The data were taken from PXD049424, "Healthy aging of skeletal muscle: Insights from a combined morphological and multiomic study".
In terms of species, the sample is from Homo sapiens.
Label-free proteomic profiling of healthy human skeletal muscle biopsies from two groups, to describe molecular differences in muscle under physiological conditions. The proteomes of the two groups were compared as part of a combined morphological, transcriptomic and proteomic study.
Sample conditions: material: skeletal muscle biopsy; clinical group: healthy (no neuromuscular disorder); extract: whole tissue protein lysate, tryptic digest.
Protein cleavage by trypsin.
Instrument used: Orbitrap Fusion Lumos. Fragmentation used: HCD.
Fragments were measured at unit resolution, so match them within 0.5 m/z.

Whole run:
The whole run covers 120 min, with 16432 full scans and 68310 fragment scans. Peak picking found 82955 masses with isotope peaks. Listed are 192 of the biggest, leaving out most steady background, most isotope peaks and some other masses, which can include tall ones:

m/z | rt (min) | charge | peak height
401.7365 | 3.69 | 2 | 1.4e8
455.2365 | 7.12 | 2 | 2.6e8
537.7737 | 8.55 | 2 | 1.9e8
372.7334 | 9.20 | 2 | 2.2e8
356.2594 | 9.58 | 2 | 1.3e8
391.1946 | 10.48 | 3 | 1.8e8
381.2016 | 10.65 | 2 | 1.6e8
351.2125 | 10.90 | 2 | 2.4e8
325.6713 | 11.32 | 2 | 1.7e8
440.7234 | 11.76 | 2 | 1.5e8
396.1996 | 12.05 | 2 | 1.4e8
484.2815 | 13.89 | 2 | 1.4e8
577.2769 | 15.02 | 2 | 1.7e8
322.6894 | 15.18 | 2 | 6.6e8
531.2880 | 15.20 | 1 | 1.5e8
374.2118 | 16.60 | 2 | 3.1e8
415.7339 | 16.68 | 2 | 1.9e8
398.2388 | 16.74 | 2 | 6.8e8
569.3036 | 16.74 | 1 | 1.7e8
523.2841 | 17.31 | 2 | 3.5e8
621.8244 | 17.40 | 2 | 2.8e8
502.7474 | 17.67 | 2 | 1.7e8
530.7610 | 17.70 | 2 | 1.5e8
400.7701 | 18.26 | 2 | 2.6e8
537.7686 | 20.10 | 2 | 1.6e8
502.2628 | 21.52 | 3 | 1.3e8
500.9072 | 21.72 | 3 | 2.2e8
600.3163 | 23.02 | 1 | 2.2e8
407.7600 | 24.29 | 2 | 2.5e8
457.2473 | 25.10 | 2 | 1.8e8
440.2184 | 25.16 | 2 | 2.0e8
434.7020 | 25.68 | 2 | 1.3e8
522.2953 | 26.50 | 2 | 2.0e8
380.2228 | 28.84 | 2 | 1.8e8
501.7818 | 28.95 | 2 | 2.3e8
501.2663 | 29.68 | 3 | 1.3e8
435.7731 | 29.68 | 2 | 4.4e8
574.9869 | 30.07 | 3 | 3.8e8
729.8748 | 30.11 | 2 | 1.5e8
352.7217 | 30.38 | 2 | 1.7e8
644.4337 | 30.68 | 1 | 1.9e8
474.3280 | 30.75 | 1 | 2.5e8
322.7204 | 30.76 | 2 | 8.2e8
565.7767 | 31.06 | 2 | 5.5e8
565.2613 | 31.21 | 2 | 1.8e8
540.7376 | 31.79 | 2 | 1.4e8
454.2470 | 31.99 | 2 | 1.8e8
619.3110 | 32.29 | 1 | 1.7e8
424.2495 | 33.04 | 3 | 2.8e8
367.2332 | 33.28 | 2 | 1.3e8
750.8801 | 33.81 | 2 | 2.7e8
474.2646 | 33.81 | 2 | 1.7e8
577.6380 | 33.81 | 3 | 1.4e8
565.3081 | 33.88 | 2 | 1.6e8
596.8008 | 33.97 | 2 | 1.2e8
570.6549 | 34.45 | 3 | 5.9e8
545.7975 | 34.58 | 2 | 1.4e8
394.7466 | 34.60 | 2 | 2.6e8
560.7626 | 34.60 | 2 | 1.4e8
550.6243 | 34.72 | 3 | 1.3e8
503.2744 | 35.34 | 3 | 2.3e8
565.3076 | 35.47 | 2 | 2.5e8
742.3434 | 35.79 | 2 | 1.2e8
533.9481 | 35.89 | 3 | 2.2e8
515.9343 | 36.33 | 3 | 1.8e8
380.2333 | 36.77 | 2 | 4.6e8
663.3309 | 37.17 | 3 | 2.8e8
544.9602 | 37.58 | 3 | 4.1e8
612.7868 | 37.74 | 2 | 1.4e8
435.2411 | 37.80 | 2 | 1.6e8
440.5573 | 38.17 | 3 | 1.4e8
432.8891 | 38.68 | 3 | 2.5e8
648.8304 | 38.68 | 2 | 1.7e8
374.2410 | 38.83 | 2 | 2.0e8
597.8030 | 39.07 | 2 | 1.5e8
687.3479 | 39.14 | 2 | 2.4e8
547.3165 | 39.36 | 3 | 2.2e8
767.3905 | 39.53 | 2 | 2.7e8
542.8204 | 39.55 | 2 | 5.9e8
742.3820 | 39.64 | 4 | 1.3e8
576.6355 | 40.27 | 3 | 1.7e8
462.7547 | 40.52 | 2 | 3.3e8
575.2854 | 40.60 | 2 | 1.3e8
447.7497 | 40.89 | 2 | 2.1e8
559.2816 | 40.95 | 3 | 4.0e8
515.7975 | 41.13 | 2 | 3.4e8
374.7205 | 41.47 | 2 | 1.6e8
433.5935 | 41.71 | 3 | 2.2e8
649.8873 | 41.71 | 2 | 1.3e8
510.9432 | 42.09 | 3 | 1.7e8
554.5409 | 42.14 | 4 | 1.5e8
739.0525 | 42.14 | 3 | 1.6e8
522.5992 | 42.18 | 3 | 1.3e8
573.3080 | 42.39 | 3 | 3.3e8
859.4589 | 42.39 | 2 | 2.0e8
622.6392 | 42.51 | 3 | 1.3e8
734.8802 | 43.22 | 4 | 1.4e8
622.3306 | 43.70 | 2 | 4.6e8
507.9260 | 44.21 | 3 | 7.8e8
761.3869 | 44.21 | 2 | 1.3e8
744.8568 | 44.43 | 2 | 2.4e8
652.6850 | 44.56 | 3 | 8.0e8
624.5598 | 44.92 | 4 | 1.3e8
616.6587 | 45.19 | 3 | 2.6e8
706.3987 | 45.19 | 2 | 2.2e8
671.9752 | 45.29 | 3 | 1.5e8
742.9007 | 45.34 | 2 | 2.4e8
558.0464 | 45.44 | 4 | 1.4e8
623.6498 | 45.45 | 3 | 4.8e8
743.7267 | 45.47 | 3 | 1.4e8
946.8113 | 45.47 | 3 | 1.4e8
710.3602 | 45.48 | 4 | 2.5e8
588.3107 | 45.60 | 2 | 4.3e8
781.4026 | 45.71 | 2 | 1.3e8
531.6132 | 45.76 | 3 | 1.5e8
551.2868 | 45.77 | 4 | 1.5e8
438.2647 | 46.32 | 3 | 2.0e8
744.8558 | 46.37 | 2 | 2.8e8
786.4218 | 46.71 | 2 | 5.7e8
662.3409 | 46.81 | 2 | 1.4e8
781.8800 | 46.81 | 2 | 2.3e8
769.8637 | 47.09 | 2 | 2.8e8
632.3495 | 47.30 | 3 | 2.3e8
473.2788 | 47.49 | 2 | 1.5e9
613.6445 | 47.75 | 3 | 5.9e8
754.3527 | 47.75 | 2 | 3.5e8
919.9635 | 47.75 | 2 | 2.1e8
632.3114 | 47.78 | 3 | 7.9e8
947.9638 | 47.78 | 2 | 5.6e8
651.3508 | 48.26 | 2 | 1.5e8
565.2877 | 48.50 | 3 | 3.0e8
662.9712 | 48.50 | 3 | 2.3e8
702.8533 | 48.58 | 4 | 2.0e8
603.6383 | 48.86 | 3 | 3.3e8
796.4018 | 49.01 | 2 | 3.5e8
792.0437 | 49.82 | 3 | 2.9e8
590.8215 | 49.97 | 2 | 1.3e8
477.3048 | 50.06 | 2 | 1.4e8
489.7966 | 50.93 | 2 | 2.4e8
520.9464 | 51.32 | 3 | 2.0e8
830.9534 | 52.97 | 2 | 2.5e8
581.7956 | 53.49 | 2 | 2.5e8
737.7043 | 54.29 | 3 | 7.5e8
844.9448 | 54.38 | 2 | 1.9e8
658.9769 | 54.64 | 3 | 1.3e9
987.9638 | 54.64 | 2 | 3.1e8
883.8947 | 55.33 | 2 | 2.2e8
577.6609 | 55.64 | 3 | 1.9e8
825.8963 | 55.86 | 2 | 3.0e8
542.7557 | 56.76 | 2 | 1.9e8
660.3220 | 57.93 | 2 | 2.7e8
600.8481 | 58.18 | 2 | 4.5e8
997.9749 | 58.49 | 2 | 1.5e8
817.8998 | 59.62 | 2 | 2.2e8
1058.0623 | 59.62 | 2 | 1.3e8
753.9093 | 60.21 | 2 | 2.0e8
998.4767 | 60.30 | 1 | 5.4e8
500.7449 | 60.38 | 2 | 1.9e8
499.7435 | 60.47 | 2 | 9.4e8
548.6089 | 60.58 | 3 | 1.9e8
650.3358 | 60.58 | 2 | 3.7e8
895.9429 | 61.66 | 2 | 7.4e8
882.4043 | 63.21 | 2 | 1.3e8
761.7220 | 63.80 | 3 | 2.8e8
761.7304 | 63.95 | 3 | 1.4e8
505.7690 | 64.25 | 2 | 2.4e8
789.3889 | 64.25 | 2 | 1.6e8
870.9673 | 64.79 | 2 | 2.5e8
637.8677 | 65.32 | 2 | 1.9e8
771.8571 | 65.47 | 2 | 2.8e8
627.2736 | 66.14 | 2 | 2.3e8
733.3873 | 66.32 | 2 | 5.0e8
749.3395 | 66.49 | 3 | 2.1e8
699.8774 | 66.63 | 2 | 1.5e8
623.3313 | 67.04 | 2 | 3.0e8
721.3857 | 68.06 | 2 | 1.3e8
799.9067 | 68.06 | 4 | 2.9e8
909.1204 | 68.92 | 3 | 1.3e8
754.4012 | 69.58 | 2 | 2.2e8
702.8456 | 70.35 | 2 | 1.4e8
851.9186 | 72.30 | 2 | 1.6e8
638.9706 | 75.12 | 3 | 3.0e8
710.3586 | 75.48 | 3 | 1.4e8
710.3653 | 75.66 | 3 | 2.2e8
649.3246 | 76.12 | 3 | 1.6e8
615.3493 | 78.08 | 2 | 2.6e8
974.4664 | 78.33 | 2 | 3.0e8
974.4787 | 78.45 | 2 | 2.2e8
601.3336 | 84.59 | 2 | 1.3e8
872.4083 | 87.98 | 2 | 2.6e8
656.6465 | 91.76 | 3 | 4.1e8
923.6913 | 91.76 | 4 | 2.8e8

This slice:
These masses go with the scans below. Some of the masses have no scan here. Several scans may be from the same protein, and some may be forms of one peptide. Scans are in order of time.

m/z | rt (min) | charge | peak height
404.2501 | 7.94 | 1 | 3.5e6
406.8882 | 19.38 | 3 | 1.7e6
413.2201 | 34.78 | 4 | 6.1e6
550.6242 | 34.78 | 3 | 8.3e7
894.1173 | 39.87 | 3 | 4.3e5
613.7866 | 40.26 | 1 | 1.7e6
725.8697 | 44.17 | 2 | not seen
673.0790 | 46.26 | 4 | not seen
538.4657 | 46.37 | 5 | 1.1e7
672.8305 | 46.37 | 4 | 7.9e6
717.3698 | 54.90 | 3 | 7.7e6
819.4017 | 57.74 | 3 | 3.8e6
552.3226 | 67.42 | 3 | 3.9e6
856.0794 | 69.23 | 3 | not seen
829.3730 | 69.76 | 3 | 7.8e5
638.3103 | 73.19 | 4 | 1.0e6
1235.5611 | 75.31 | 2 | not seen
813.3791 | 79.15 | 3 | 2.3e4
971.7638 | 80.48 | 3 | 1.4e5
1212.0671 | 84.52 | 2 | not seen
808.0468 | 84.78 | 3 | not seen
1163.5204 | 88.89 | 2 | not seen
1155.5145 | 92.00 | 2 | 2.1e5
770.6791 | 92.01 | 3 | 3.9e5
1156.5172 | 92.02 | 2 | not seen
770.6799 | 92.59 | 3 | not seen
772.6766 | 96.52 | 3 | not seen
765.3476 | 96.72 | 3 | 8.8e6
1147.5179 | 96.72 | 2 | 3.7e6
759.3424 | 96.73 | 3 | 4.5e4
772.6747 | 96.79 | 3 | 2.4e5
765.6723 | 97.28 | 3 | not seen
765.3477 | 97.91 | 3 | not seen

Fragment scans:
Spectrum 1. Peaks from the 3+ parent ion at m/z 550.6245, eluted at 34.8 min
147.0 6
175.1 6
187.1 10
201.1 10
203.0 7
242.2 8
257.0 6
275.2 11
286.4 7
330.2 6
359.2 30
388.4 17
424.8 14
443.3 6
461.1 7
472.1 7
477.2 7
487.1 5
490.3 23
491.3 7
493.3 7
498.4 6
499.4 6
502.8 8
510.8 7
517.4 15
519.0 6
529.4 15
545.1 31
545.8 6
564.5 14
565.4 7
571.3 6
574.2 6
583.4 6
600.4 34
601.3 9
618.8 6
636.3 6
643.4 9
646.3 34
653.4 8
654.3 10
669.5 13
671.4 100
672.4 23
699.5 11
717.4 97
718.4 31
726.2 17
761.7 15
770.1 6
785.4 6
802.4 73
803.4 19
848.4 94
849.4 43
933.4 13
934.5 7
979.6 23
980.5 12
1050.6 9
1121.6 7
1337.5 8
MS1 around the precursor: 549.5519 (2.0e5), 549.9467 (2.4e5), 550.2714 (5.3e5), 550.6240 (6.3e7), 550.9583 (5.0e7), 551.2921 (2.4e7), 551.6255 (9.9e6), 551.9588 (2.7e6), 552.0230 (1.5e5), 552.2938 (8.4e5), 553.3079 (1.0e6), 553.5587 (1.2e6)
Candidate sequences:
  KAITDAAMMAEELKK	confident
What each peak is: y2 at 275.2 | y6^2 at 359.2 | y3 at 388.4 | y7^2 at 424.8 | y8^2 at 490.3 | y4-H2O at 499.4 | b10^2 at 502.8 | y4 at 517.4 | b5 at 529.4 | b6-NH3 at 583.4 | b6 at 600.4 | b6 M+1 at 601.3 | y11^2 at 618.8 | a7 at 643.4 | y5 at 646.3 | b7-H2O at 653.4 | y12^2 at 669.5 | b7 at 671.4 | b7 M+1 at 672.4 | y6-H2O at 699.5 | y6 at 717.4 | y6 M+1 at 718.4 | y13^2 at 726.2 | y14^2 at 761.7 | b8-NH3 at 785.4 | b8 at 802.4 | b8 M+1 at 803.4 | y7 at 848.4 | y7 M+1 at 849.4 | b9 at 933.4 | b9 M+1 at 934.5 | y8 at 979.6 | y8 M+1 at 980.5 | y9 at 1050.6 | y10 at 1121.6

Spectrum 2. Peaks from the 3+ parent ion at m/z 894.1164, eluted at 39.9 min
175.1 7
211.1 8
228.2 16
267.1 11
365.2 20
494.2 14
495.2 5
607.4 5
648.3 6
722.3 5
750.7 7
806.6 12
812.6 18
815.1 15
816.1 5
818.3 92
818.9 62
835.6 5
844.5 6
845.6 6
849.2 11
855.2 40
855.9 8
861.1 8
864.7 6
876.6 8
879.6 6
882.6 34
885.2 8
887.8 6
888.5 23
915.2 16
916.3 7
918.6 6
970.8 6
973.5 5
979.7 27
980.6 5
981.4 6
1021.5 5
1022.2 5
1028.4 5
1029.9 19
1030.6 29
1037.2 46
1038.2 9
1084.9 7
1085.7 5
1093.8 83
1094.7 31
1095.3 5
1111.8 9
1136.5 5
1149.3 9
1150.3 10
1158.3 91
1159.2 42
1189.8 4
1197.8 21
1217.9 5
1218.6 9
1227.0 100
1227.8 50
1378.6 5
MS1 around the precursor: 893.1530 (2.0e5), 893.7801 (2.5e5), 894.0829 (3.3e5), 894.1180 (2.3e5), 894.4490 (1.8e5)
Candidate sequences:
  VQHELDEAEERADIAESQVNKLR selected as M+1	probable
What each peak is: y1 at 175.1 | b2-NH3 at 211.1 | b2 at 228.2 | b3 at 365.2 | b4 at 494.2 | b4 M+1 at 495.2 | b5 at 607.4 | b6 at 722.3 | y13^2 at 750.7 | y14^2 at 815.1 | b14^2 or y21^3 at 818.3 | y7 at 844.5 | y22^3 at 861.1 | y15^2 at 879.6 | y16^2 at 915.2 | b16^2 at 918.6 | y8 at 973.5 | y17^2 at 979.7 | y18^2 at 1037.2 | y19^2 at 1093.8 | y20-H2O^2 at 1149.3 | y20^2 at 1158.3 | y21^2 at 1227.0

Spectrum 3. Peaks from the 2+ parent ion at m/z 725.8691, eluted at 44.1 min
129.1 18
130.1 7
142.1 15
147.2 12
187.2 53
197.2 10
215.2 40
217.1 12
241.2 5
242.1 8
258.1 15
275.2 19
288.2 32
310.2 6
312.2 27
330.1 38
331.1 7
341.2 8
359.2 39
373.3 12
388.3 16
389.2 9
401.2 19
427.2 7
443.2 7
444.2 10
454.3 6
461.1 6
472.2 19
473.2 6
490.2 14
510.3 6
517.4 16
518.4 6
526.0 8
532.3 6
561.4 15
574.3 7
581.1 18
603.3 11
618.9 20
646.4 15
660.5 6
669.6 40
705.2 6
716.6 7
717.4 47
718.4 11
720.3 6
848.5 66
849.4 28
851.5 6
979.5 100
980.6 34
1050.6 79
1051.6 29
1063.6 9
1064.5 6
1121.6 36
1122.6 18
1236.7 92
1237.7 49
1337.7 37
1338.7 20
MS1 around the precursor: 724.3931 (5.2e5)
Against scan 1, the neutral mass is about 199.13 Da lighter. Recurring here: scan 1's y6^2, y7, y8, y8^2, y9, y10, y11^2 and y12^2. Moved by the same mass: scan 1's b5 to 330.1 (b3 here), b6 to 401.2 (b4 here), b7 to 472.2 (b5 here), b8 to 603.3 (b6 here).
Candidate sequences:
  ITDAAMMAEELKK	confident
What each peak is: y1-H2O at 129.1 | y1 at 147.2 | a2 at 187.2 | b2-H2O at 197.2 | b2 at 215.2 | y2 at 275.2 | b3-H2O at 312.2 | b3 at 330.1 | y6^2 at 359.2 | a4 at 373.3 | y3 at 388.3 | b4 at 401.2 | a5 at 444.2 | b5-H2O at 454.3 | b5 at 472.2 | b5 M+1 at 473.2 | y8^2 at 490.2 | y4 at 517.4 | y4 M+1 at 518.4 | y9^2 at 526.0 | y10^2 at 561.4 | b6 at 603.3 | y11^2 at 618.9 | y5 at 646.4 | y12-H2O^2 at 660.5 | y12^2 at 669.6 | y6 at 717.4 | y6 M+1 at 718.4 | y7 at 848.5 | y7 M+1 at 849.4 | y8 at 979.5 | y8 M+1 at 980.6 | y9 at 1050.6 | y9 M+1 at 1051.6 | b10 at 1063.6 | b10 M+1 at 1064.5 | y10 at 1121.6 | y10 M+1 at 1122.6 | y11 at 1236.7 | y11 M+1 at 1237.7 | y12 at 1337.7 | y12 M+1 at 1338.7

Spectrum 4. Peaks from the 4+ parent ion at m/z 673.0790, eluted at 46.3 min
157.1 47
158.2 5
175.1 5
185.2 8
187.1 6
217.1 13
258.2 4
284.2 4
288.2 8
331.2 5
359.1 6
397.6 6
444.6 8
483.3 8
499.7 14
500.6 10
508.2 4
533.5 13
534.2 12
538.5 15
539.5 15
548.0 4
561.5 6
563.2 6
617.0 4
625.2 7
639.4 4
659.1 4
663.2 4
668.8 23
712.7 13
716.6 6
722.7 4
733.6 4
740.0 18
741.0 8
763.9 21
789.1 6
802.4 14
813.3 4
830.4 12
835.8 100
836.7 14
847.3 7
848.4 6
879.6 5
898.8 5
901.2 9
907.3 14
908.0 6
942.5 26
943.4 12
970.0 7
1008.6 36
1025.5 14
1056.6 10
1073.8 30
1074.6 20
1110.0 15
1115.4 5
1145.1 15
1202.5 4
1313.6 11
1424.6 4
Candidate sequences:
  AITDAAMMAEELKKEQDTSAHLER selected as M+1	likely
What each peak is: a2 or y1-H2O at 157.1 | y1 at 175.1 | b2 at 185.2 | a3 at 258.2 | y5 at 625.2 | y19^3 at 740.0 | y7 at 813.3 | y22^3 at 835.8 | y15^2 at 907.3 | y16^2 at 942.5 | y9 at 1056.6 | y18^2 at 1073.8 | y11 at 1313.6

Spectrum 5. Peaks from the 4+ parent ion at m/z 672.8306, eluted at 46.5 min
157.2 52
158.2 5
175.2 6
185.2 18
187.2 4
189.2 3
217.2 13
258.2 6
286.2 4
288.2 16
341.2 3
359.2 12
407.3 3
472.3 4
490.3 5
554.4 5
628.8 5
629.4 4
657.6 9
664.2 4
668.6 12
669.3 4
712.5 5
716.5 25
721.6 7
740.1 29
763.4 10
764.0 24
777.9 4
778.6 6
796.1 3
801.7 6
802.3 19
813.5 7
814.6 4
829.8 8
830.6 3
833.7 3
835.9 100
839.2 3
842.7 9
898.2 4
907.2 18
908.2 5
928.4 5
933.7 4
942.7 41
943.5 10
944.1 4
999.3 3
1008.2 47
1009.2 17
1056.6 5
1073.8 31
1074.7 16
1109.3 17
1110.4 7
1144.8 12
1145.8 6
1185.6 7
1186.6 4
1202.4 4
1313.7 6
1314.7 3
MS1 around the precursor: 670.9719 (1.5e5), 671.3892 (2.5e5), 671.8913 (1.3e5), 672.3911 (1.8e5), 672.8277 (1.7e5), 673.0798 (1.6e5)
Candidate sequences:
  AITDAAMMAEELKKEQDTSAHLER	confident
What each peak is: a2 or y1-H2O at 157.2 | y1 at 175.2 | b2 at 185.2 | a3 at 258.2 | y7^2 at 407.3 | b5 at 472.3 | y4 at 554.4 | y11^2 at 657.6 | prec-H2O^4 at 668.6 | y18^3 at 716.5 | y12^2 at 721.6 | y19^3 at 740.1 | y20^3 at 763.4 | y13^2 at 777.9 | y7 at 813.5 | y7 M+1 at 814.6 | y22-H2O^3 or y22-NH3^3 at 829.8 | y14^2 at 842.7 | y15^2 at 907.2 | y8 at 928.4 | y16^2 at 942.7 | y17^2 at 1008.2 | y9 at 1056.6 | y18^2 at 1073.8 | y19^2 at 1109.3 | y20^2 at 1144.8 | y10 at 1185.6 | y10 M+1 at 1186.6 | y21^2 at 1202.4 | y11 at 1313.7 | y11 M+1 at 1314.7

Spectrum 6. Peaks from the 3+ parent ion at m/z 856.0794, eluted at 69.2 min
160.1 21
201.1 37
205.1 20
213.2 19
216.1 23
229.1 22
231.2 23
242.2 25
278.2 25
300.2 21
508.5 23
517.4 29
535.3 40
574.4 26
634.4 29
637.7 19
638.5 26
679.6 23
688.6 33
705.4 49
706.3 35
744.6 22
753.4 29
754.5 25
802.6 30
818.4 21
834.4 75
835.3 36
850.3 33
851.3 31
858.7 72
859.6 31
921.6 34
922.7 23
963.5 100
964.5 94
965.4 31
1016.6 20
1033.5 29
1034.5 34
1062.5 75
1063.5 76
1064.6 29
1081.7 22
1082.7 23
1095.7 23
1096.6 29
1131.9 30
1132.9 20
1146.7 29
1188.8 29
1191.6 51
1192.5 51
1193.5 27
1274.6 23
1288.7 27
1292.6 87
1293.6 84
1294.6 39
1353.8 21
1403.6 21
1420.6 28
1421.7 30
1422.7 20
Candidate sequences:
  KKM[+15.9949]DADLSQLQTEVEEAVQECR	probable
What each peak is: y2 at 278.2 | b9^2 at 517.4 | y4 at 535.3 | y5 at 634.4 | b11^2 or y11-H2O^2 at 637.7 | b12^2 at 688.6 | y6 or b6 at 705.4 | b14^2 at 802.6 | b7 at 818.4 | y7 at 834.4 | y7 M+1 at 835.3 | prec-H2O^3 at 850.3 | y8 at 963.5 | b18^2 at 1016.6 | b9 at 1033.5 | y9 at 1062.5 | b10 or y20-H2O^2 at 1146.7 | y10 at 1191.6 | b11 or y11-H2O at 1274.6 | y11 at 1292.6 | y11 M+1 at 1293.6 | y12-NH3 at 1403.6 | y12 at 1420.6 | y12 M+1 at 1421.7

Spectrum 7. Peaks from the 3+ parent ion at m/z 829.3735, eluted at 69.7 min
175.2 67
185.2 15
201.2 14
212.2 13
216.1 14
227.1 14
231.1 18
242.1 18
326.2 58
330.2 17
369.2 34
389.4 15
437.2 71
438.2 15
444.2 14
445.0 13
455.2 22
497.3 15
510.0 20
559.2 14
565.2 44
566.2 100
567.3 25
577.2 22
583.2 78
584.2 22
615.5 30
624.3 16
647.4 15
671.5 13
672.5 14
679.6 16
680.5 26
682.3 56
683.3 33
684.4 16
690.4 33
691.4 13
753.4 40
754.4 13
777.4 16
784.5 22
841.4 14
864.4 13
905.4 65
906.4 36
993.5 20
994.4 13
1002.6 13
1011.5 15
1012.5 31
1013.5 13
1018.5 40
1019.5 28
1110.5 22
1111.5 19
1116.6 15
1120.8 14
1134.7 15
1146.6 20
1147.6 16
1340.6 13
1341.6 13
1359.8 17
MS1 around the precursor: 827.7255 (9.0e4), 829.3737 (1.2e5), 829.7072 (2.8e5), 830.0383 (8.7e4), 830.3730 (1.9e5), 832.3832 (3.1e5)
Candidate sequences:
  KM[+15.9949]DADLSQLQTEVEEAVQEC[+47.9847]R	possible
What each peak is: y1 at 175.2 | y2 at 326.2 | b7^2 at 389.4 | y3-H2O at 437.2 | b4-H2O at 444.2 | y3 at 455.2 | b9^2 at 510.0 | b5-H2O at 559.2 | y4-NH3 at 566.2 | y4-NH3 M+1 at 567.3 | b5 at 577.2 | y4 at 583.2 | y4 M+1 at 584.2 | b11-H2O^2 at 615.5 | b11^2 at 624.3 | y5 at 682.3 | b6 at 690.4 | b6 M+1 at 691.4 | y6 at 753.4 | y6 M+1 at 754.4 | b7 at 777.4 | y7-H2O at 864.4 | b8 at 905.4 | b8 M+1 at 906.4 | y8-H2O at 993.5 | y8 at 1011.5 | b9 at 1018.5 | b9 M+1 at 1019.5 | y9 at 1110.5 | y9 M+1 at 1111.5 | b10 at 1146.6 | b10 M+1 at 1147.6 | y11 at 1340.6 | y11 M+1 at 1341.6

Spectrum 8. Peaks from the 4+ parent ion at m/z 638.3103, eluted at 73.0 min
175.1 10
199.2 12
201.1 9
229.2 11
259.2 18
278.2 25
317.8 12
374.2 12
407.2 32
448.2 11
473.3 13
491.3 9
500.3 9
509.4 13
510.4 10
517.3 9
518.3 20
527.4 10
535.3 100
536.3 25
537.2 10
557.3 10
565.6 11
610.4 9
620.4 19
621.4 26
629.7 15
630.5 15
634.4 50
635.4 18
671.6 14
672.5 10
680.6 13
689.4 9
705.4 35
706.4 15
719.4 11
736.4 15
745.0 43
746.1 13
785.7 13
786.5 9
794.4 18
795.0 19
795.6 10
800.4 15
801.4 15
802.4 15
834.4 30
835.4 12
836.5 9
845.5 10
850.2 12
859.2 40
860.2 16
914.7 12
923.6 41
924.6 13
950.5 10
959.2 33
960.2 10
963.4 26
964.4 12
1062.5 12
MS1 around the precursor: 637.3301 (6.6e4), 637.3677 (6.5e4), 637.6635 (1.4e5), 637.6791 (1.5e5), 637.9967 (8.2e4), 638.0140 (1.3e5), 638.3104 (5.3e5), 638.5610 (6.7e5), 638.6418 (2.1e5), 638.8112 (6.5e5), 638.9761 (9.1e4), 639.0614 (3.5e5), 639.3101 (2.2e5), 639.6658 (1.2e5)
Relative to scan 6, this peptide measures about 16.00 Da lighter. The peaks in common include scan 6's y2, y4, y5, y7, y8 and y9. Shifted by that mass, divided by the ion's charge: that scan's b7 to 802.4, b9^2 to 509.4, b12^2 to 680.6, b14^2 to 794.4.
Candidate sequences:
  KKMDADLSQLQTEVEEAVQECR	probable
What each peak is: y1 at 175.1 | a2 at 229.2 | y2 at 278.2 | y5^2 at 317.8 | y3 at 407.2 | b9^2 at 509.4 | y4-NH3 at 518.3 | y4 at 535.3 | y4 M+1 at 536.3 | b5-NH3 at 557.3 | y5 at 634.4 | y5 M+1 at 635.4 | b12^2 at 680.6 | b6 at 689.4 | y6 at 705.4 | y6 M+1 at 706.4 | b13^2 at 745.0 | b14^2 at 794.4 | b7 at 802.4 | y7 at 834.4 | y7 M+1 at 835.4 | b15^2 at 859.2 | b16^2 at 923.6 | b17^2 at 959.2 | y8 at 963.4 | y8 M+1 at 964.4 | y9 at 1062.5

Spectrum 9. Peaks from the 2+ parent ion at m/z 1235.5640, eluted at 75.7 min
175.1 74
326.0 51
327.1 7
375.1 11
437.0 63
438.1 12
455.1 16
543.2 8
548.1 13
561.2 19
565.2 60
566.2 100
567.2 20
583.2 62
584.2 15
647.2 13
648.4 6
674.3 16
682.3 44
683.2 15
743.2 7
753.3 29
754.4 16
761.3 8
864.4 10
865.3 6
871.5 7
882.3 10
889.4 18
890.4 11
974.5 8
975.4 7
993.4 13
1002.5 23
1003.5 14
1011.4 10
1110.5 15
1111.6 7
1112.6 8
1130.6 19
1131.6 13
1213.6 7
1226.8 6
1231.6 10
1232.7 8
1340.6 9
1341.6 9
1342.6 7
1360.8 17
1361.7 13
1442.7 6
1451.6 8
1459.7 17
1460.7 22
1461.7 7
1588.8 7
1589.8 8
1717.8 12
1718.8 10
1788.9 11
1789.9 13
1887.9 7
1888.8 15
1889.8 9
Candidate sequences:
  KMDADLSQLQTEVEEAVQEC[+47.9847]R	possible
What each peak is: y1 at 175.1 | y2 at 326.0 | b3 at 375.1 | y3-H2O at 437.0 | y3 at 455.1 | b5-H2O at 543.2 | b5 at 561.2 | y4-H2O at 565.2 | y4-NH3 or b10^2 at 566.2 | y4 at 583.2 | y4 M+1 at 584.2 | b6 at 674.3 | y5 at 682.3 | y5 M+1 at 683.2 | b7-H2O at 743.2 | y6 at 753.3 | y6 M+1 at 754.4 | b7 at 761.3 | y7-H2O at 864.4 | b8-H2O at 871.5 | y7 at 882.3 | b8 at 889.4 | b8 M+1 at 890.4 | a9 at 974.5 | y8-H2O at 993.4 | b9 at 1002.5 | b9 M+1 at 1003.5 | y8 at 1011.4 | y9 at 1110.5 | y9 M+1 at 1111.6 | b10-H2O at 1112.6 | b10 at 1130.6 | b10 M+1 at 1131.6 | b11-H2O at 1213.6 | b11 at 1231.6 | b11 M+1 at 1232.7 | y11 at 1340.6 | y11 M+1 at 1341.6 | b12 at 1360.8 | b12 M+1 at 1361.7 | b13-NH3 at 1442.7 | y12-NH3 at 1451.6 | b13 at 1459.7 | b14 at 1588.8 | b14 M+1 at 1589.8 | b15 at 1717.8 | b15 M+1 at 1718.8 | b16 at 1788.9 | b16 M+1 at 1789.9 | b17 at 1887.9

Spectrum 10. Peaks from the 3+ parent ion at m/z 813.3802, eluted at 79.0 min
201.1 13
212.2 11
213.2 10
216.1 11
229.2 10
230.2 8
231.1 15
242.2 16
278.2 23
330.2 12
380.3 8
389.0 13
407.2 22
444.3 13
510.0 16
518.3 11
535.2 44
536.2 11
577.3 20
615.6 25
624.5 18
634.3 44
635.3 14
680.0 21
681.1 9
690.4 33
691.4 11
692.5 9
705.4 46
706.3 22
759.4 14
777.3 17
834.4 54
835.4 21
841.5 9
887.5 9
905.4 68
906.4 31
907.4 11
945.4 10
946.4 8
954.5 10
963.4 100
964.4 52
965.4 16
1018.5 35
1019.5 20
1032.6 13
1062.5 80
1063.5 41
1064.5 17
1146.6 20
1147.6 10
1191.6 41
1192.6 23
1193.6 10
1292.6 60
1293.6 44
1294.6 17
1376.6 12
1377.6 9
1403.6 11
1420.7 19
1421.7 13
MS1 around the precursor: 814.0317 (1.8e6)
Compared with scan 6, this peptide measures about 128.10 Da lighter. Shared peaks include that scan's y4, y5, y7, y8, y9, y10, y11 and y12. Moved by the same mass, divided by the ion's charge: scan 6's b7 to 690.4 (b6 here), b9 to 905.4 (b8 here), b12^2 to 624.5 (b11^2 here).
Candidate sequences:
  KM[+15.9949]DADLSQLQTEVEEAVQECR	probable
What each peak is: y2 at 278.2 | y3 at 407.2 | b4-H2O or b8-H2O^2 at 444.3 | b9^2 at 510.0 | y4-NH3 at 518.3 | y4 at 535.2 | y4 M+1 at 536.2 | b5 at 577.3 | b11-H2O^2 at 615.6 | b11^2 at 624.5 | y5 at 634.3 | y5 M+1 at 635.3 | b12-H2O^2 at 680.0 | b6 at 690.4 | b6 M+1 at 691.4 | y6 at 705.4 | y6 M+1 at 706.3 | b7-H2O at 759.4 | b7 at 777.3 | y7 at 834.4 | y7 M+1 at 835.4 | b8-H2O at 887.5 | b8 at 905.4 | b8 M+1 at 906.4 | y8-H2O at 945.4 | y8 at 963.4 | y8 M+1 at 964.4 | b9 at 1018.5 | b9 M+1 at 1019.5 | y9 at 1062.5 | y9 M+1 at 1063.5 | b10 at 1146.6 | b10 M+1 at 1147.6 | y10 at 1191.6 | y10 M+1 at 1192.6 | y11 at 1292.6 | y11 M+1 at 1293.6 | b12 at 1376.6 | b12 M+1 at 1377.6 | y12-NH3 at 1403.6 | y12 at 1420.7 | y12 M+1 at 1421.7

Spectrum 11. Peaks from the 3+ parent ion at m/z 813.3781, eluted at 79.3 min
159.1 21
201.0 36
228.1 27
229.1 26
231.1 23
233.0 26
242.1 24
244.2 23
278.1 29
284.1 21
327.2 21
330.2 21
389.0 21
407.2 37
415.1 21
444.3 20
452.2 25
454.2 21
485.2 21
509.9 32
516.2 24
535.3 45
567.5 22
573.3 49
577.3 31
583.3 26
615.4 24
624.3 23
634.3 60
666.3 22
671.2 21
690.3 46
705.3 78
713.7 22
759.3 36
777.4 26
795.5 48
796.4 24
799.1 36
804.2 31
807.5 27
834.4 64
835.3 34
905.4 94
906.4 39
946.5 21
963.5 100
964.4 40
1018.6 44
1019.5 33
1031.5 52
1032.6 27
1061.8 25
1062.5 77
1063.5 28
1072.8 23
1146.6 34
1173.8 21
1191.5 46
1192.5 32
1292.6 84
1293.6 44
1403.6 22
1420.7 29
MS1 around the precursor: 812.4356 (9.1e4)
The same precursor as scan 10 and at about the same time. Recurring here: that scan's y5, y6, y7, y8, y9, y10, y11 and y12.
Candidate sequences:
  KM[+15.9949]DADLSQLQTEVEEAVQECR	probable
What each peak is: y2 at 278.1 | y3 at 407.2 | b4-H2O or b8-H2O^2 at 444.3 | b9^2 at 509.9 | y4 at 535.3 | b5 at 577.3 | b11-H2O^2 at 615.4 | b11^2 at 624.3 | y5 at 634.3 | b6 at 690.3 | y6 at 705.3 | b7-H2O at 759.3 | b7 at 777.4 | prec-H2O^3 at 807.5 | y7 at 834.4 | y7 M+1 at 835.3 | b8 at 905.4 | b8 M+1 at 906.4 | y8-NH3 at 946.5 | y8 at 963.5 | y8 M+1 at 964.4 | b9 at 1018.6 | b9 M+1 at 1019.5 | y9 at 1062.5 | y9 M+1 at 1063.5 | b10 at 1146.6 | y10 at 1191.5 | y10 M+1 at 1192.5 | y11 at 1292.6 | y11 M+1 at 1293.6 | y12 at 1420.7

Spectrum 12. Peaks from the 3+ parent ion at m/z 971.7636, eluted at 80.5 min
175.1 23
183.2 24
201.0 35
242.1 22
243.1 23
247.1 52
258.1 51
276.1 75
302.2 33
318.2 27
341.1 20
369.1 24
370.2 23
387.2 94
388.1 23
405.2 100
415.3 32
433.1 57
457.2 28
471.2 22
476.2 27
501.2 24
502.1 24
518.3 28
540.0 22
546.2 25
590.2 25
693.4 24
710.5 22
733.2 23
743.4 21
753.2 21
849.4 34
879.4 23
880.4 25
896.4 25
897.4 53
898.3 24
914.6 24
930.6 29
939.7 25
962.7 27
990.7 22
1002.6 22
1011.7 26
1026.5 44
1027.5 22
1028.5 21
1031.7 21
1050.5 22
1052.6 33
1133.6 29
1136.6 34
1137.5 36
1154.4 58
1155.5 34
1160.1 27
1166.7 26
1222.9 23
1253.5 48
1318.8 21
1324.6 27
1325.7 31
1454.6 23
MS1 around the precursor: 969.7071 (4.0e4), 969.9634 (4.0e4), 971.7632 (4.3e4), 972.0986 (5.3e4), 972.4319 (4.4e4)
Candidate sequences:
  MDADLSQLQTEVEEAVQEC[+47.9847]RNAEEK	possible
What each peak is: b2 at 247.1 | y2-H2O at 258.1 | y2 at 276.1 | b3 at 318.2 | y3-H2O at 387.2 | y3 at 405.2 | b4 at 433.1 | y4 at 476.2 | a5 at 518.3 | b5 at 546.2 | y5 at 590.2 | b7-H2O at 743.4 | y7-H2O at 879.4 | b16^2 or y7-NH3 at 880.4 | y7 at 897.4 | y7 M+1 at 898.3 | b9 at 1002.6 | y8 at 1026.5 | y8 M+1 at 1027.5 | y9 at 1154.4 | y9 M+1 at 1155.5 | y10 at 1253.5 | y11 at 1324.6

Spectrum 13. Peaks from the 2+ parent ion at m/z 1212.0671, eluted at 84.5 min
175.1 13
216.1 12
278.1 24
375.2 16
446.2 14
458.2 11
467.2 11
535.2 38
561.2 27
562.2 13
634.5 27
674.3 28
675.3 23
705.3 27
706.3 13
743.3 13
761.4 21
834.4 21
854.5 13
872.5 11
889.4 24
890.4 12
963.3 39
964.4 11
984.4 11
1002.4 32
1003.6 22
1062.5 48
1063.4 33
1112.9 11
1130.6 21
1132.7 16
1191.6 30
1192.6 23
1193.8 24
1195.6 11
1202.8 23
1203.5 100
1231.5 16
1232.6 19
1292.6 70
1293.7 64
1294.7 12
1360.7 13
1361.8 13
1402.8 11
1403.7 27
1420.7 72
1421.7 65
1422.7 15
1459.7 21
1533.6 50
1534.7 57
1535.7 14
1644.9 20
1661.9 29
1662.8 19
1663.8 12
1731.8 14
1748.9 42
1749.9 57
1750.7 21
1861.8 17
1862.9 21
Candidate sequences:
  KMDADLSQLQTEVEEAVQECR selected as M+1	probable
What each peak is: y1 at 175.1 | y2 at 278.1 | b3 at 375.2 | b4 at 446.2 | y4 at 535.2 | b5 at 561.2 | b5 M+1 at 562.2 | b6 at 674.3 | y6 at 705.3 | y6 M+1 at 706.3 | b7-H2O at 743.3 | b7 at 761.4 | y7 at 834.4 | b8-NH3 at 872.5 | b8 at 889.4 | b8 M+1 at 890.4 | y8 at 963.3 | y8 M+1 at 964.4 | b9-H2O at 984.4 | b9 at 1002.4 | y9 at 1062.5 | y9 M+1 at 1063.4 | b10 at 1130.6 | y10 at 1191.6 | y10 M+1 at 1192.6 | prec-H2O^2 at 1202.8 | prec-NH3^2 at 1203.5 | b11 at 1231.5 | y11 at 1292.6 | y11 M+1 at 1293.7 | b12 at 1360.7 | b12 M+1 at 1361.8 | y12-NH3 at 1403.7 | y12 at 1420.7 | y12 M+1 at 1421.7 | b13 at 1459.7 | y13 at 1533.6 | y13 M+1 at 1534.7 | y14 at 1661.9 | y14 M+1 at 1662.8 | y15-NH3 at 1731.8 | y15 at 1748.9 | y16 at 1861.8 | y16 M+1 at 1862.9

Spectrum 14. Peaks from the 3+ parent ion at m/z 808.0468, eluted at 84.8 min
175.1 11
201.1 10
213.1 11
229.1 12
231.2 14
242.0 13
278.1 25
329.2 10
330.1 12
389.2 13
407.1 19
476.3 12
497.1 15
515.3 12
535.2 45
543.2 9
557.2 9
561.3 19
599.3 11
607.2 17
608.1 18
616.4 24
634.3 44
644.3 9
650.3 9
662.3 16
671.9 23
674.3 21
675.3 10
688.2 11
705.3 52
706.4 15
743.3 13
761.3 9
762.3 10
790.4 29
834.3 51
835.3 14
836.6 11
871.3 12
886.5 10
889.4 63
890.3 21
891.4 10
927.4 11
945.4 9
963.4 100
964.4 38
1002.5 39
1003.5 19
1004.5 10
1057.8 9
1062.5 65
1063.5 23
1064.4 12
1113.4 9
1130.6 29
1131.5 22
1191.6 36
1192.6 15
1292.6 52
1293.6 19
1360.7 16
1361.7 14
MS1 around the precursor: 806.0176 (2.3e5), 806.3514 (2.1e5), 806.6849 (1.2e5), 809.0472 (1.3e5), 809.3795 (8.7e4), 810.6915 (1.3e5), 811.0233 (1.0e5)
Against scan 11, this peptide measures about 15.99 Da lighter. Recurring here: scan 11's y4, y5, y6, y7, y8, y9, y10 and y11. Moved by the same mass: scan 11's b5 to 561.3, b6 to 674.3, b7 to 761.3, b8 to 889.4, b9 to 1002.5.
Candidate sequences:
  KMDADLSQLQTEVEEAVQECR	probable
What each peak is: y1 at 175.1 | b2-H2O at 242.0 | y2 at 278.1 | y3-H2O at 389.2 | y3 at 407.1 | y4 at 535.2 | b5-H2O at 543.2 | b5 at 561.3 | b11^2 at 616.4 | y5 at 634.3 | b12-H2O^2 at 671.9 | b6 at 674.3 | b6 M+1 at 675.3 | y6 at 705.3 | y6 M+1 at 706.4 | b7-H2O at 743.3 | b7 at 761.3 | y7 at 834.3 | y7 M+1 at 835.3 | b8 at 889.4 | b8 M+1 at 890.3 | y8-H2O at 945.4 | y8 at 963.4 | y8 M+1 at 964.4 | b9 at 1002.5 | b9 M+1 at 1003.5 | y9 at 1062.5 | y9 M+1 at 1063.5 | b10 at 1130.6 | b10 M+1 at 1131.5 | y10 at 1191.6 | y10 M+1 at 1192.6 | y11 at 1292.6 | y11 M+1 at 1293.6 | b12 at 1360.7 | b12 M+1 at 1361.7

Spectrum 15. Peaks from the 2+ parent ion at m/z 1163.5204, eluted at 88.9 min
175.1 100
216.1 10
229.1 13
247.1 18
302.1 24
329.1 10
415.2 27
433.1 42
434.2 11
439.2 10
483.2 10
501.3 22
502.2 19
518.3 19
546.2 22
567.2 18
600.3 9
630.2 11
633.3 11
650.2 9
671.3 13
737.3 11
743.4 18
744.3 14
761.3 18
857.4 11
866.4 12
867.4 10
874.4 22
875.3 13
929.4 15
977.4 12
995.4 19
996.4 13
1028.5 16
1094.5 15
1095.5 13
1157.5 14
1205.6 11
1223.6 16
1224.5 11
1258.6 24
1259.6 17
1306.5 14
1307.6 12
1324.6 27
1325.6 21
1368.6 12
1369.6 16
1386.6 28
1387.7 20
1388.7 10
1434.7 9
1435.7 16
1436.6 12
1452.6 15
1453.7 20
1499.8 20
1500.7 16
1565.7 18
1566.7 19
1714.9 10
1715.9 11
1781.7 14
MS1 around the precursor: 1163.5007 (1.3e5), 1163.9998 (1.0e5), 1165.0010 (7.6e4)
Candidate sequences:
  MDADLSQLQTEVEEAVQEC[+31.9898]R	possible
What each peak is: y1 at 175.1 | b2-H2O at 229.1 | b2 at 247.1 | b4-H2O at 415.2 | b4 at 433.1 | b4 M+1 at 434.2 | y3 at 439.2 | a5 at 518.3 | b5 at 546.2 | y4 at 567.2 | b6 at 633.3 | y6 at 737.3 | b7-H2O at 743.4 | b7 at 761.3 | b8-NH3 at 857.4 | y7 at 866.4 | b8 at 874.4 | b8 M+1 at 875.3 | y8-H2O at 977.4 | y8 at 995.4 | y8 M+1 at 996.4 | y9 at 1094.5 | y9 M+1 at 1095.5 | y10-H2O at 1205.6 | y10 at 1223.6 | y10 M+1 at 1224.5 | y11-H2O at 1306.5 | y11-H2O M+1 at 1307.6 | y11 at 1324.6 | y11 M+1 at 1325.6 | y12 at 1452.6 | y13 at 1565.7 | y13 M+1 at 1566.7

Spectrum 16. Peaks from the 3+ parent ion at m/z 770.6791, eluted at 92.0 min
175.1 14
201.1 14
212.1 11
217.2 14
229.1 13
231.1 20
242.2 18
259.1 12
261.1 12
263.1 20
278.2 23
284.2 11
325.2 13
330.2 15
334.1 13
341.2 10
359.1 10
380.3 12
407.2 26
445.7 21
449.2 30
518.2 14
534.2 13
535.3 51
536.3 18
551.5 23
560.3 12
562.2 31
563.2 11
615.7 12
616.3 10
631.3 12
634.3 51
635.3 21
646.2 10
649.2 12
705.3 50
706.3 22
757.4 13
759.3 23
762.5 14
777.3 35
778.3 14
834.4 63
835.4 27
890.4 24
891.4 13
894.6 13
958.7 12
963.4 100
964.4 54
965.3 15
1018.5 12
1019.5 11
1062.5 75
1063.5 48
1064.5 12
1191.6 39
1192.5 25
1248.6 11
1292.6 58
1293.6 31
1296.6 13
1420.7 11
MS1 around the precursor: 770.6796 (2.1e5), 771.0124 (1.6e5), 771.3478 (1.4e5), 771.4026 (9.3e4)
Against scan 11, the neutral mass is about 128.10 Da lighter. Shared peaks include scan 11's y5, y6, y7, y8, y9, y10, y11 and y12. Shifted by that mass: that scan's b5 to 449.2 (b4 here), b6 to 562.2 (b5 here), b7 to 649.2 (b6 here), b8 to 777.3 (b7 here), b9 to 890.4 (b8 here).
Candidate sequences:
  M[+15.9949]DADLSQLQTEVEEAVQECR	probable
What each peak is: y1 at 175.1 | y2-NH3 at 261.1 | b2 at 263.1 | y2 at 278.2 | b3 at 334.1 | y3 at 407.2 | b4 at 449.2 | y4-NH3 at 518.2 | a5 at 534.2 | y4 at 535.3 | y4 M+1 at 536.3 | b10-H2O^2 at 551.5 | b10^2 at 560.3 | b5 at 562.2 | b5 M+1 at 563.2 | b6-H2O at 631.3 | y5 at 634.3 | y5 M+1 at 635.3 | b6 at 649.2 | y6 at 705.3 | y6 M+1 at 706.3 | b7-H2O at 759.3 | b7 at 777.3 | b7 M+1 at 778.3 | y7 at 834.4 | y7 M+1 at 835.4 | b8 at 890.4 | b8 M+1 at 891.4 | y8 at 963.4 | y8 M+1 at 964.4 | b9 at 1018.5 | y9 at 1062.5 | y9 M+1 at 1063.5 | y10 at 1191.6 | y10 M+1 at 1192.5 | b11 at 1248.6 | y11 at 1292.6 | y11 M+1 at 1293.6 | y12 at 1420.7

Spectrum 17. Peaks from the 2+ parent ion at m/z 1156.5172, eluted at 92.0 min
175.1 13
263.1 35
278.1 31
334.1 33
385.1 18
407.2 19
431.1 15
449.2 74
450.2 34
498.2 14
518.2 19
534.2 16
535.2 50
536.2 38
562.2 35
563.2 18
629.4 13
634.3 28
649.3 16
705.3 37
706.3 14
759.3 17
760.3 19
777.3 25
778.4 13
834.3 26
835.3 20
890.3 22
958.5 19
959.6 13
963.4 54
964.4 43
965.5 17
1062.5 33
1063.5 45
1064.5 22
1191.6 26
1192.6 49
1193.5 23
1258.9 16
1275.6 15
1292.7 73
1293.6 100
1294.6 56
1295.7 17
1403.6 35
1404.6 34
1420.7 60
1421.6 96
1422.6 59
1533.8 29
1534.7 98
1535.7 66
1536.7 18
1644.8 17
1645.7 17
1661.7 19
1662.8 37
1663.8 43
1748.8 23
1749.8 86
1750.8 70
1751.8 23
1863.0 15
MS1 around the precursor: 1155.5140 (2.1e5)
Candidate sequences:
  M[+15.9949]DADLSQLQTEVEEAVQECR selected as M+2	probable
What each peak is: y1 at 175.1 | b2 at 263.1 | y2 at 278.1 | b3 at 334.1 | y3 at 407.2 | b4-H2O at 431.1 | b4 at 449.2 | y4-NH3 at 518.2 | a5 at 534.2 | y4 at 535.2 | b5 at 562.2 | y5 at 634.3 | b6 at 649.3 | y6 at 705.3 | y6 M+1 at 706.3 | b7-H2O at 759.3 | b7-NH3 at 760.3 | b7 at 777.3 | b7 M+1 at 778.4 | y7 at 834.3 | b8 at 890.3 | y8 at 963.4 | y9 at 1062.5 | y10 at 1191.6 | y11-NH3 at 1275.6 | y11 at 1292.7 | y12-NH3 at 1403.6 | y12-NH3 M+1 at 1404.6 | y12 at 1420.7 | y13 at 1533.8 | y14-NH3 at 1644.8 | y14-NH3 M+1 at 1645.7 | y14 at 1661.7 | y15 at 1748.8

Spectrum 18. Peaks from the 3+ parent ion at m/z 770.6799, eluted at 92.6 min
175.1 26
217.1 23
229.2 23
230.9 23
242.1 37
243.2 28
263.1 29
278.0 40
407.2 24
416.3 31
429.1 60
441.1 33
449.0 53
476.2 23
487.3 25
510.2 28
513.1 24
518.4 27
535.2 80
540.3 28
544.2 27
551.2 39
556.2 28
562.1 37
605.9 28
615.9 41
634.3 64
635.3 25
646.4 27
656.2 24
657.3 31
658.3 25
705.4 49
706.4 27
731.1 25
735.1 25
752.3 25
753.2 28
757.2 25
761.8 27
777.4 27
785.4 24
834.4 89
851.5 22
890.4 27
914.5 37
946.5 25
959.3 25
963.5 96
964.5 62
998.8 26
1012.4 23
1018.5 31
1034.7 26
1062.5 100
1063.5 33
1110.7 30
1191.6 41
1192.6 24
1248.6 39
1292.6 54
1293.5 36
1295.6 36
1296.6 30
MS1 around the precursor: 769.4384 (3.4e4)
The same precursor as scan 16. Shared peaks include that scan's y4, y5, y6, y7, y8, y9, y10 and y11.
Candidate sequences:
  M[+15.9949]DADLSQLQTEVEEAVQECR	probable
What each peak is: y1 at 175.1 | b2 at 263.1 | y2 at 278.0 | y3 at 407.2 | b4 at 449.0 | y4 at 535.2 | b5-H2O at 544.2 | b5 at 562.1 | b11-H2O^2 at 615.9 | y5 at 634.3 | y5 M+1 at 635.3 | y6 at 705.4 | y6 M+1 at 706.4 | b7 at 777.4 | y7 at 834.4 | b8 at 890.4 | y8-NH3 at 946.5 | y8 at 963.5 | y8 M+1 at 964.5 | b9 at 1018.5 | y9 at 1062.5 | y9 M+1 at 1063.5 | y10 at 1191.6 | y10 M+1 at 1192.6 | b11 at 1248.6 | y11 at 1292.6 | y11 M+1 at 1293.5

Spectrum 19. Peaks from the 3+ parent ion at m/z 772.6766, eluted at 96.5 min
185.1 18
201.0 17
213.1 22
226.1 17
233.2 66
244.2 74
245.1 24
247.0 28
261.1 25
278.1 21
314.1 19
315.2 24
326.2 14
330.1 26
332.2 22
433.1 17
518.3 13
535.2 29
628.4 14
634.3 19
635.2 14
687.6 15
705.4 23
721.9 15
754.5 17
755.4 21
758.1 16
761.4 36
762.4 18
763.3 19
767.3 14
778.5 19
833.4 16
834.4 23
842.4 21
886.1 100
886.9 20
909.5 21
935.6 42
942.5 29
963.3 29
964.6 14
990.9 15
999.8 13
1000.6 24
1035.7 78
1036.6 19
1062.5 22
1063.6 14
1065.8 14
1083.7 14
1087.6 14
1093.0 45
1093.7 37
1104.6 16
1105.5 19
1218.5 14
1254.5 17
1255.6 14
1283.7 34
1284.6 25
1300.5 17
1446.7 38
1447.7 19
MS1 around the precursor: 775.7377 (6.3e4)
Candidate sequences:
  MDADLSQLQTEVEEAVQECR and a sodium ion in place of a proton (+21.982 Da), position not fixed by the fragments	possible
What each peak is: b2 at 247.0 | y2-NH3 at 261.1 | y2 at 278.1 | b4 at 433.1 | y4 at 535.2 | y5 at 634.3 | y6 at 705.4 | y12^2 at 721.9 | b7 at 761.4 | b7 M+1 at 762.4 | y13^2 at 778.5 | y7 at 834.4 | y15^2 at 886.1 | y16^2 at 942.5 | y8 at 963.3 | y18^2 at 1035.7 | y9 at 1062.5 | y9 M+1 at 1063.6 | y19^2 at 1093.0 | b11 at 1254.5 | b11 M+1 at 1255.6

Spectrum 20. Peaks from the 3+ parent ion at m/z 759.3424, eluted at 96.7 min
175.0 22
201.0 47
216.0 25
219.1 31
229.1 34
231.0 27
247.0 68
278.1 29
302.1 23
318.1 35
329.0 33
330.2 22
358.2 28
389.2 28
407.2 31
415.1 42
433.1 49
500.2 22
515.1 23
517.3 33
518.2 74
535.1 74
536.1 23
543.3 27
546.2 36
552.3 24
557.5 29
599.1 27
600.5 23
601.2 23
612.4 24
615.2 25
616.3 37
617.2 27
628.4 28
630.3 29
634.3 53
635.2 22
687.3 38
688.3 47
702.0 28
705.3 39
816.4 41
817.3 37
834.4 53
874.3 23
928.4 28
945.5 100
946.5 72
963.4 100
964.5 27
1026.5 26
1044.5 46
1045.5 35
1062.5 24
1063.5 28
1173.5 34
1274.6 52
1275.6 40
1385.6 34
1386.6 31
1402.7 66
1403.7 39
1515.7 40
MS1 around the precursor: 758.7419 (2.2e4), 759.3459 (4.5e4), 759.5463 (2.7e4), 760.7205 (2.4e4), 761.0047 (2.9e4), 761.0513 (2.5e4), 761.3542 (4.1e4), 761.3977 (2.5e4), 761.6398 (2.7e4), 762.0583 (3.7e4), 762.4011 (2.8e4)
Candidate sequences:
  MDADLSQLQTE[-18.0106]VEEAVQECR	unlikely
  MDADLSQLQT[-18.0106]EVEEAVQECR	unlikely
  MDADLSQLQTEVE[-18.0106]EAVQECR	unlikely
What each peak is for the leading candidate: y1 at 175.0 | a2 at 219.1 | b2 at 247.0 | y2 at 278.1 | b3 at 318.1 | y3-H2O at 389.2 | y3 at 407.2 | b4-H2O at 415.1 | b4 at 433.1 | y4-NH3 or a5 at 518.2 | y4 at 535.1 | y4 M+1 at 536.1 | b10-H2O^2 at 543.3 | b5 at 546.2 | b10^2 at 552.3 | b6-H2O at 615.2 | y5 at 634.3 | y5 M+1 at 635.2 | y12^2 at 702.0 | y6 at 705.3 | y7 at 834.4 | b8 at 874.3 | y8 at 963.4 | y8 M+1 at 964.5 | y9 at 1062.5 | y10 at 1173.5 | y11 at 1274.6 | y11 M+1 at 1275.6 | y12 at 1402.7 | y12 M+1 at 1403.7 | y13 at 1515.7

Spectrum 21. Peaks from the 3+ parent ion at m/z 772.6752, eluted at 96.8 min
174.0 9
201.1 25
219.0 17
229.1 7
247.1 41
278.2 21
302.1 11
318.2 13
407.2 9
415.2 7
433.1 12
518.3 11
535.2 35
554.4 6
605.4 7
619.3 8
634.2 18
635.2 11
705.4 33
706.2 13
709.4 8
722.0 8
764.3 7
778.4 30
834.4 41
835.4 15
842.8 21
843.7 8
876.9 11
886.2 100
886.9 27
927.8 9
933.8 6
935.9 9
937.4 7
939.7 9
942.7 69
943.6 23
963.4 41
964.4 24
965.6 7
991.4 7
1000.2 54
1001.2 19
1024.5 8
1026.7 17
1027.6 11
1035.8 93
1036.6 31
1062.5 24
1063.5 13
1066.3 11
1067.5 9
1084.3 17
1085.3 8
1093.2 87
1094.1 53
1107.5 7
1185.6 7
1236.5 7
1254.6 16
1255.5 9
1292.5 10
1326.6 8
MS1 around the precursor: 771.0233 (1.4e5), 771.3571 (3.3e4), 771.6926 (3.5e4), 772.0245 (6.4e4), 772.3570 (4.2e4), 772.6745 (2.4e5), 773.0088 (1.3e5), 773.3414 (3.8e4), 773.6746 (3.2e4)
Candidate sequences: no confident match

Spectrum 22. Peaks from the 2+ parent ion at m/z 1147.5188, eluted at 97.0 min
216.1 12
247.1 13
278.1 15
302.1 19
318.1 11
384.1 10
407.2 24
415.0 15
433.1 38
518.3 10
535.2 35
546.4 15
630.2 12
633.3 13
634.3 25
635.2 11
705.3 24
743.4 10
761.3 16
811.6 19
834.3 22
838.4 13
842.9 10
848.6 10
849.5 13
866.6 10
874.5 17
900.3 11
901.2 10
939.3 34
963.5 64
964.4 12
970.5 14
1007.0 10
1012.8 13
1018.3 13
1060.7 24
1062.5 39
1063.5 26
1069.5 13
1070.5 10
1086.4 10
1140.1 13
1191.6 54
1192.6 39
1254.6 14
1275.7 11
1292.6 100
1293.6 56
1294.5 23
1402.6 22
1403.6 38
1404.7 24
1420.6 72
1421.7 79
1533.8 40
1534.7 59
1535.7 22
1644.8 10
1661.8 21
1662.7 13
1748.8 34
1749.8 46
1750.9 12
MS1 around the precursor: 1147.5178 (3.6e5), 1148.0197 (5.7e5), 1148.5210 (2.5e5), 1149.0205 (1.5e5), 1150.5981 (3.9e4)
Relative to scan 16, the neutral mass is about 15.99 Da lighter. Recurring here: scan 16's y5, y6, y7, y8, y9, y10, y11 and y12. Moved by the same mass: that scan's b2 to 247.1, b3 to 318.1, b4 to 433.1, b5 to 546.4, b6 to 633.3.
Candidate sequences:
  MDADLSQLQTEVEEAVQECR	probable
What each peak is: b2 at 247.1 | y2 at 278.1 | b3 at 318.1 | y3 at 407.2 | b4 at 433.1 | a5 at 518.3 | y4 at 535.2 | b5 at 546.4 | b6 at 633.3 | y5 at 634.3 | y5 M+1 at 635.2 | y6 at 705.3 | b7-H2O at 743.4 | b7 at 761.3 | y7 at 834.3 | b8 at 874.5 | y8 at 963.5 | y8 M+1 at 964.4 | y9 at 1062.5 | y9 M+1 at 1063.5 | b10-NH3 at 1086.4 | y10 at 1191.6 | y10 M+1 at 1192.6 | y11 at 1292.6 | y11 M+1 at 1293.6 | y12-H2O at 1402.6 | y12-NH3 at 1403.6 | y12-NH3 M+1 at 1404.7 | y12 at 1420.6 | y12 M+1 at 1421.7 | y13 at 1533.8 | y14-NH3 at 1644.8 | y14 at 1661.8 | y14 M+1 at 1662.7 | y15 at 1748.8

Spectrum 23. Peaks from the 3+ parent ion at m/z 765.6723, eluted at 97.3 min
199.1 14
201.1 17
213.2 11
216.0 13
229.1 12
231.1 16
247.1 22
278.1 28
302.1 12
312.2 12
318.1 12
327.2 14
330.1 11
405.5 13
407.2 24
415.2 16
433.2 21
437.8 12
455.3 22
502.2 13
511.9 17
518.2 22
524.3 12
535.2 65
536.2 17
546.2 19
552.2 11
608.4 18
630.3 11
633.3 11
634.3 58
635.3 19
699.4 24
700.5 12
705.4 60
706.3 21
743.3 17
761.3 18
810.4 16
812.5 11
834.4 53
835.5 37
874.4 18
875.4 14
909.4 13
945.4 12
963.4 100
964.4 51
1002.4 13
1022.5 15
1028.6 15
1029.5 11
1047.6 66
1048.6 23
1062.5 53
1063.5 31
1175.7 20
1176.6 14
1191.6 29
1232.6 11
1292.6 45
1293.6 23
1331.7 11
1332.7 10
Candidate sequences:
  MDADLSQLQTEVEEAVQECR selected as M+1	likely
  MDADLSQLQ[+0.9840]TEVEEAVQECR	unlikely
What each peak is for the leading candidate: b2-H2O at 229.1 | b2 at 247.1 | y2 at 278.1 | b3 at 318.1 | y3 at 407.2 | b4-H2O at 415.2 | b4 at 433.2 | y4-NH3 or a5 at 518.2 | y4 at 535.2 | y4 M+1 at 536.2 | b5 at 546.2 | b10^2 at 552.2 | b6 at 633.3 | y5 at 634.3 | y5 M+1 at 635.3 | y6 at 705.4 | y6 M+1 at 706.3 | b7-H2O at 743.3 | b7 at 761.3 | y7 at 834.4 | b8 at 874.4 | y8-H2O at 945.4 | y8 at 963.4 | y8 M+1 at 964.4 | b9 at 1002.4 | y9 at 1062.5 | y9 M+1 at 1063.5 | y10 at 1191.6 | b11 at 1232.6 | y11 at 1292.6 | y11 M+1 at 1293.6 | b12 at 1331.7 | b12 M+1 at 1332.7

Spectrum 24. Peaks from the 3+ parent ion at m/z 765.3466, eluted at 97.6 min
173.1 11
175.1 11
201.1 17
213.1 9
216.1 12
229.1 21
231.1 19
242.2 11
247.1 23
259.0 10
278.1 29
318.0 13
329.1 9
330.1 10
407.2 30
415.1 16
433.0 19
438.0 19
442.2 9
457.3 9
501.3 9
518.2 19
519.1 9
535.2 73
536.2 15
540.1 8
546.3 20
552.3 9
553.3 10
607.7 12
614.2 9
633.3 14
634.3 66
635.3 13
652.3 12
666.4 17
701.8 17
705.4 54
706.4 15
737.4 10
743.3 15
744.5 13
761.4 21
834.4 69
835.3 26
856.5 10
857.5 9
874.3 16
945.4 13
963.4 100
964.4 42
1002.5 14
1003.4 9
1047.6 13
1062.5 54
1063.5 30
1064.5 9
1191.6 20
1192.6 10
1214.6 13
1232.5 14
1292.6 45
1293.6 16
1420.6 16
Same neutral mass as scan 22, at another charge. Recurring here: scan 22's y5, y6, y7, y8, y9, y10, y11 and y12.
Candidate sequences:
  MDADLSQLQTEVEEAVQECR	probable
What each peak is: y1 at 175.1 | b2-H2O at 229.1 | b2 at 247.1 | y2 at 278.1 | b3 or y5^2 at 318.0 | y3 at 407.2 | b4-H2O at 415.1 | b4 at 433.0 | y4-NH3 or a5 at 518.2 | y4 at 535.2 | y4 M+1 at 536.2 | b5 at 546.3 | b10^2 at 552.3 | b6 at 633.3 | y5 at 634.3 | y5 M+1 at 635.3 | b12^2 at 666.4 | y12-H2O^2 at 701.8 | y6 at 705.4 | y6 M+1 at 706.4 | b7-H2O at 743.3 | b7 at 761.4 | y7 at 834.4 | y7 M+1 at 835.3 | b8-H2O at 856.5 | b8 at 874.3 | y8-H2O at 945.4 | y8 at 963.4 | y8 M+1 at 964.4 | b9 at 1002.5 | b9 M+1 at 1003.4 | y9 at 1062.5 | y9 M+1 at 1063.5 | y10 at 1191.6 | y10 M+1 at 1192.6 | b11-H2O at 1214.6 | b11 at 1232.5 | y11 at 1292.6 | y11 M+1 at 1293.6 | y12 at 1420.6

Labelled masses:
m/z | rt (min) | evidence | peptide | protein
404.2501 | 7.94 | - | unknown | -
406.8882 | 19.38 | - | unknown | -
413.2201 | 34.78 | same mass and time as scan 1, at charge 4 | KAITDAAMMAEELKK | MYH7 (or a close relative)
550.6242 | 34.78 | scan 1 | KAITDAAMMAEELKK | MYH7 (or a close relative)
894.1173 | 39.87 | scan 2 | VQHELDEAEERADIAESQVNKLR selected as M+1 | MYH7 (or a close relative)
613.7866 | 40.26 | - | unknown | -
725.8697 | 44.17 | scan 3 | ITDAAMMAEELKK | MYH7 (or a close relative)
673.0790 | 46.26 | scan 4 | AITDAAMMAEELKKEQDTSAHLER selected as M+1 (uncertain) | MYH7 (or a close relative), if the peptide is right
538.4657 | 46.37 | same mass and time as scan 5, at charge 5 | AITDAAMMAEELKKEQDTSAHLER | MYH7 (or a close relative)
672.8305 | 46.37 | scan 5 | AITDAAMMAEELKKEQDTSAHLER | MYH7 (or a close relative)
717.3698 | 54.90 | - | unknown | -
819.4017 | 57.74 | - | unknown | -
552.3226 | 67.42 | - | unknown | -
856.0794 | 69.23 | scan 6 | KKM[+15.9949]DADLSQLQTEVEEAVQECR | MYH7
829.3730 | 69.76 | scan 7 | KM[+15.9949]DADLSQLQTEVEEAVQEC[+47.9847]R (only a guess) | MYH7, if the peptide is right
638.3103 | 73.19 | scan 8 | KKMDADLSQLQTEVEEAVQECR | MYH7
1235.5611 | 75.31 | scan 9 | KMDADLSQLQTEVEEAVQEC[+47.9847]R (only a guess) | MYH7, if the peptide is right
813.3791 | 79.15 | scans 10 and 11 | KM[+15.9949]DADLSQLQTEVEEAVQECR | MYH7
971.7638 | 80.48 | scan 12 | MDADLSQLQTEVEEAVQEC[+47.9847]RNAEEK (only a guess) | MYH7, if the peptide is right
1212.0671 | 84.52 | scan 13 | KMDADLSQLQTEVEEAVQECR selected as M+1 | MYH7
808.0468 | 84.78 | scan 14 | KMDADLSQLQTEVEEAVQECR | MYH7
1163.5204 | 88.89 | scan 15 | MDADLSQLQTEVEEAVQEC[+31.9898]R (only a guess) | MYH7, if the peptide is right
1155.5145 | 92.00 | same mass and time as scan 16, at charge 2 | M[+15.9949]DADLSQLQTEVEEAVQECR | MYH7
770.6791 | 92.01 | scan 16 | M[+15.9949]DADLSQLQTEVEEAVQECR | MYH7
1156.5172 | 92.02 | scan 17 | M[+15.9949]DADLSQLQTEVEEAVQECR selected as M+2 | MYH7
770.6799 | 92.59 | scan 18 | M[+15.9949]DADLSQLQTEVEEAVQECR | MYH7
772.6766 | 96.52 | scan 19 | MDADLSQLQTEVEEAVQECR plus a sodium ion in place of a proton (+21.982 Da), site not determined (only a guess) | MYH7, if the peptide is right
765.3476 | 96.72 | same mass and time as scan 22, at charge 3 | MDADLSQLQTEVEEAVQECR | MYH7
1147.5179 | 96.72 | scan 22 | MDADLSQLQTEVEEAVQECR | MYH7
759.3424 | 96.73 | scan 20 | MDADLSQLQTE[-18.0106]VEEAVQECR (only a guess) | MYH7, if the peptide is right
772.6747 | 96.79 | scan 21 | unknown | -
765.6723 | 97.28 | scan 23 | MDADLSQLQTEVEEAVQECR selected as M+1 (modification uncertain) | MYH7
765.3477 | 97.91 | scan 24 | MDADLSQLQTEVEEAVQECR | MYH7

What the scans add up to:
- Scans 1, 2, 3, 5, 6, 8, 10, 11, 13, 14, 16, 17, 18, 22, 23 and 24: 7 peptides of Myosin-7 (MYH7, P12883). These scans cover residues 1728-1749, 1757-1781 and 1899-1921 of its 1935 residues. 4 of the peptides could also come from a close relative. Scans 4, 7, 9, 12, 15, 19 and 20 may belong here too.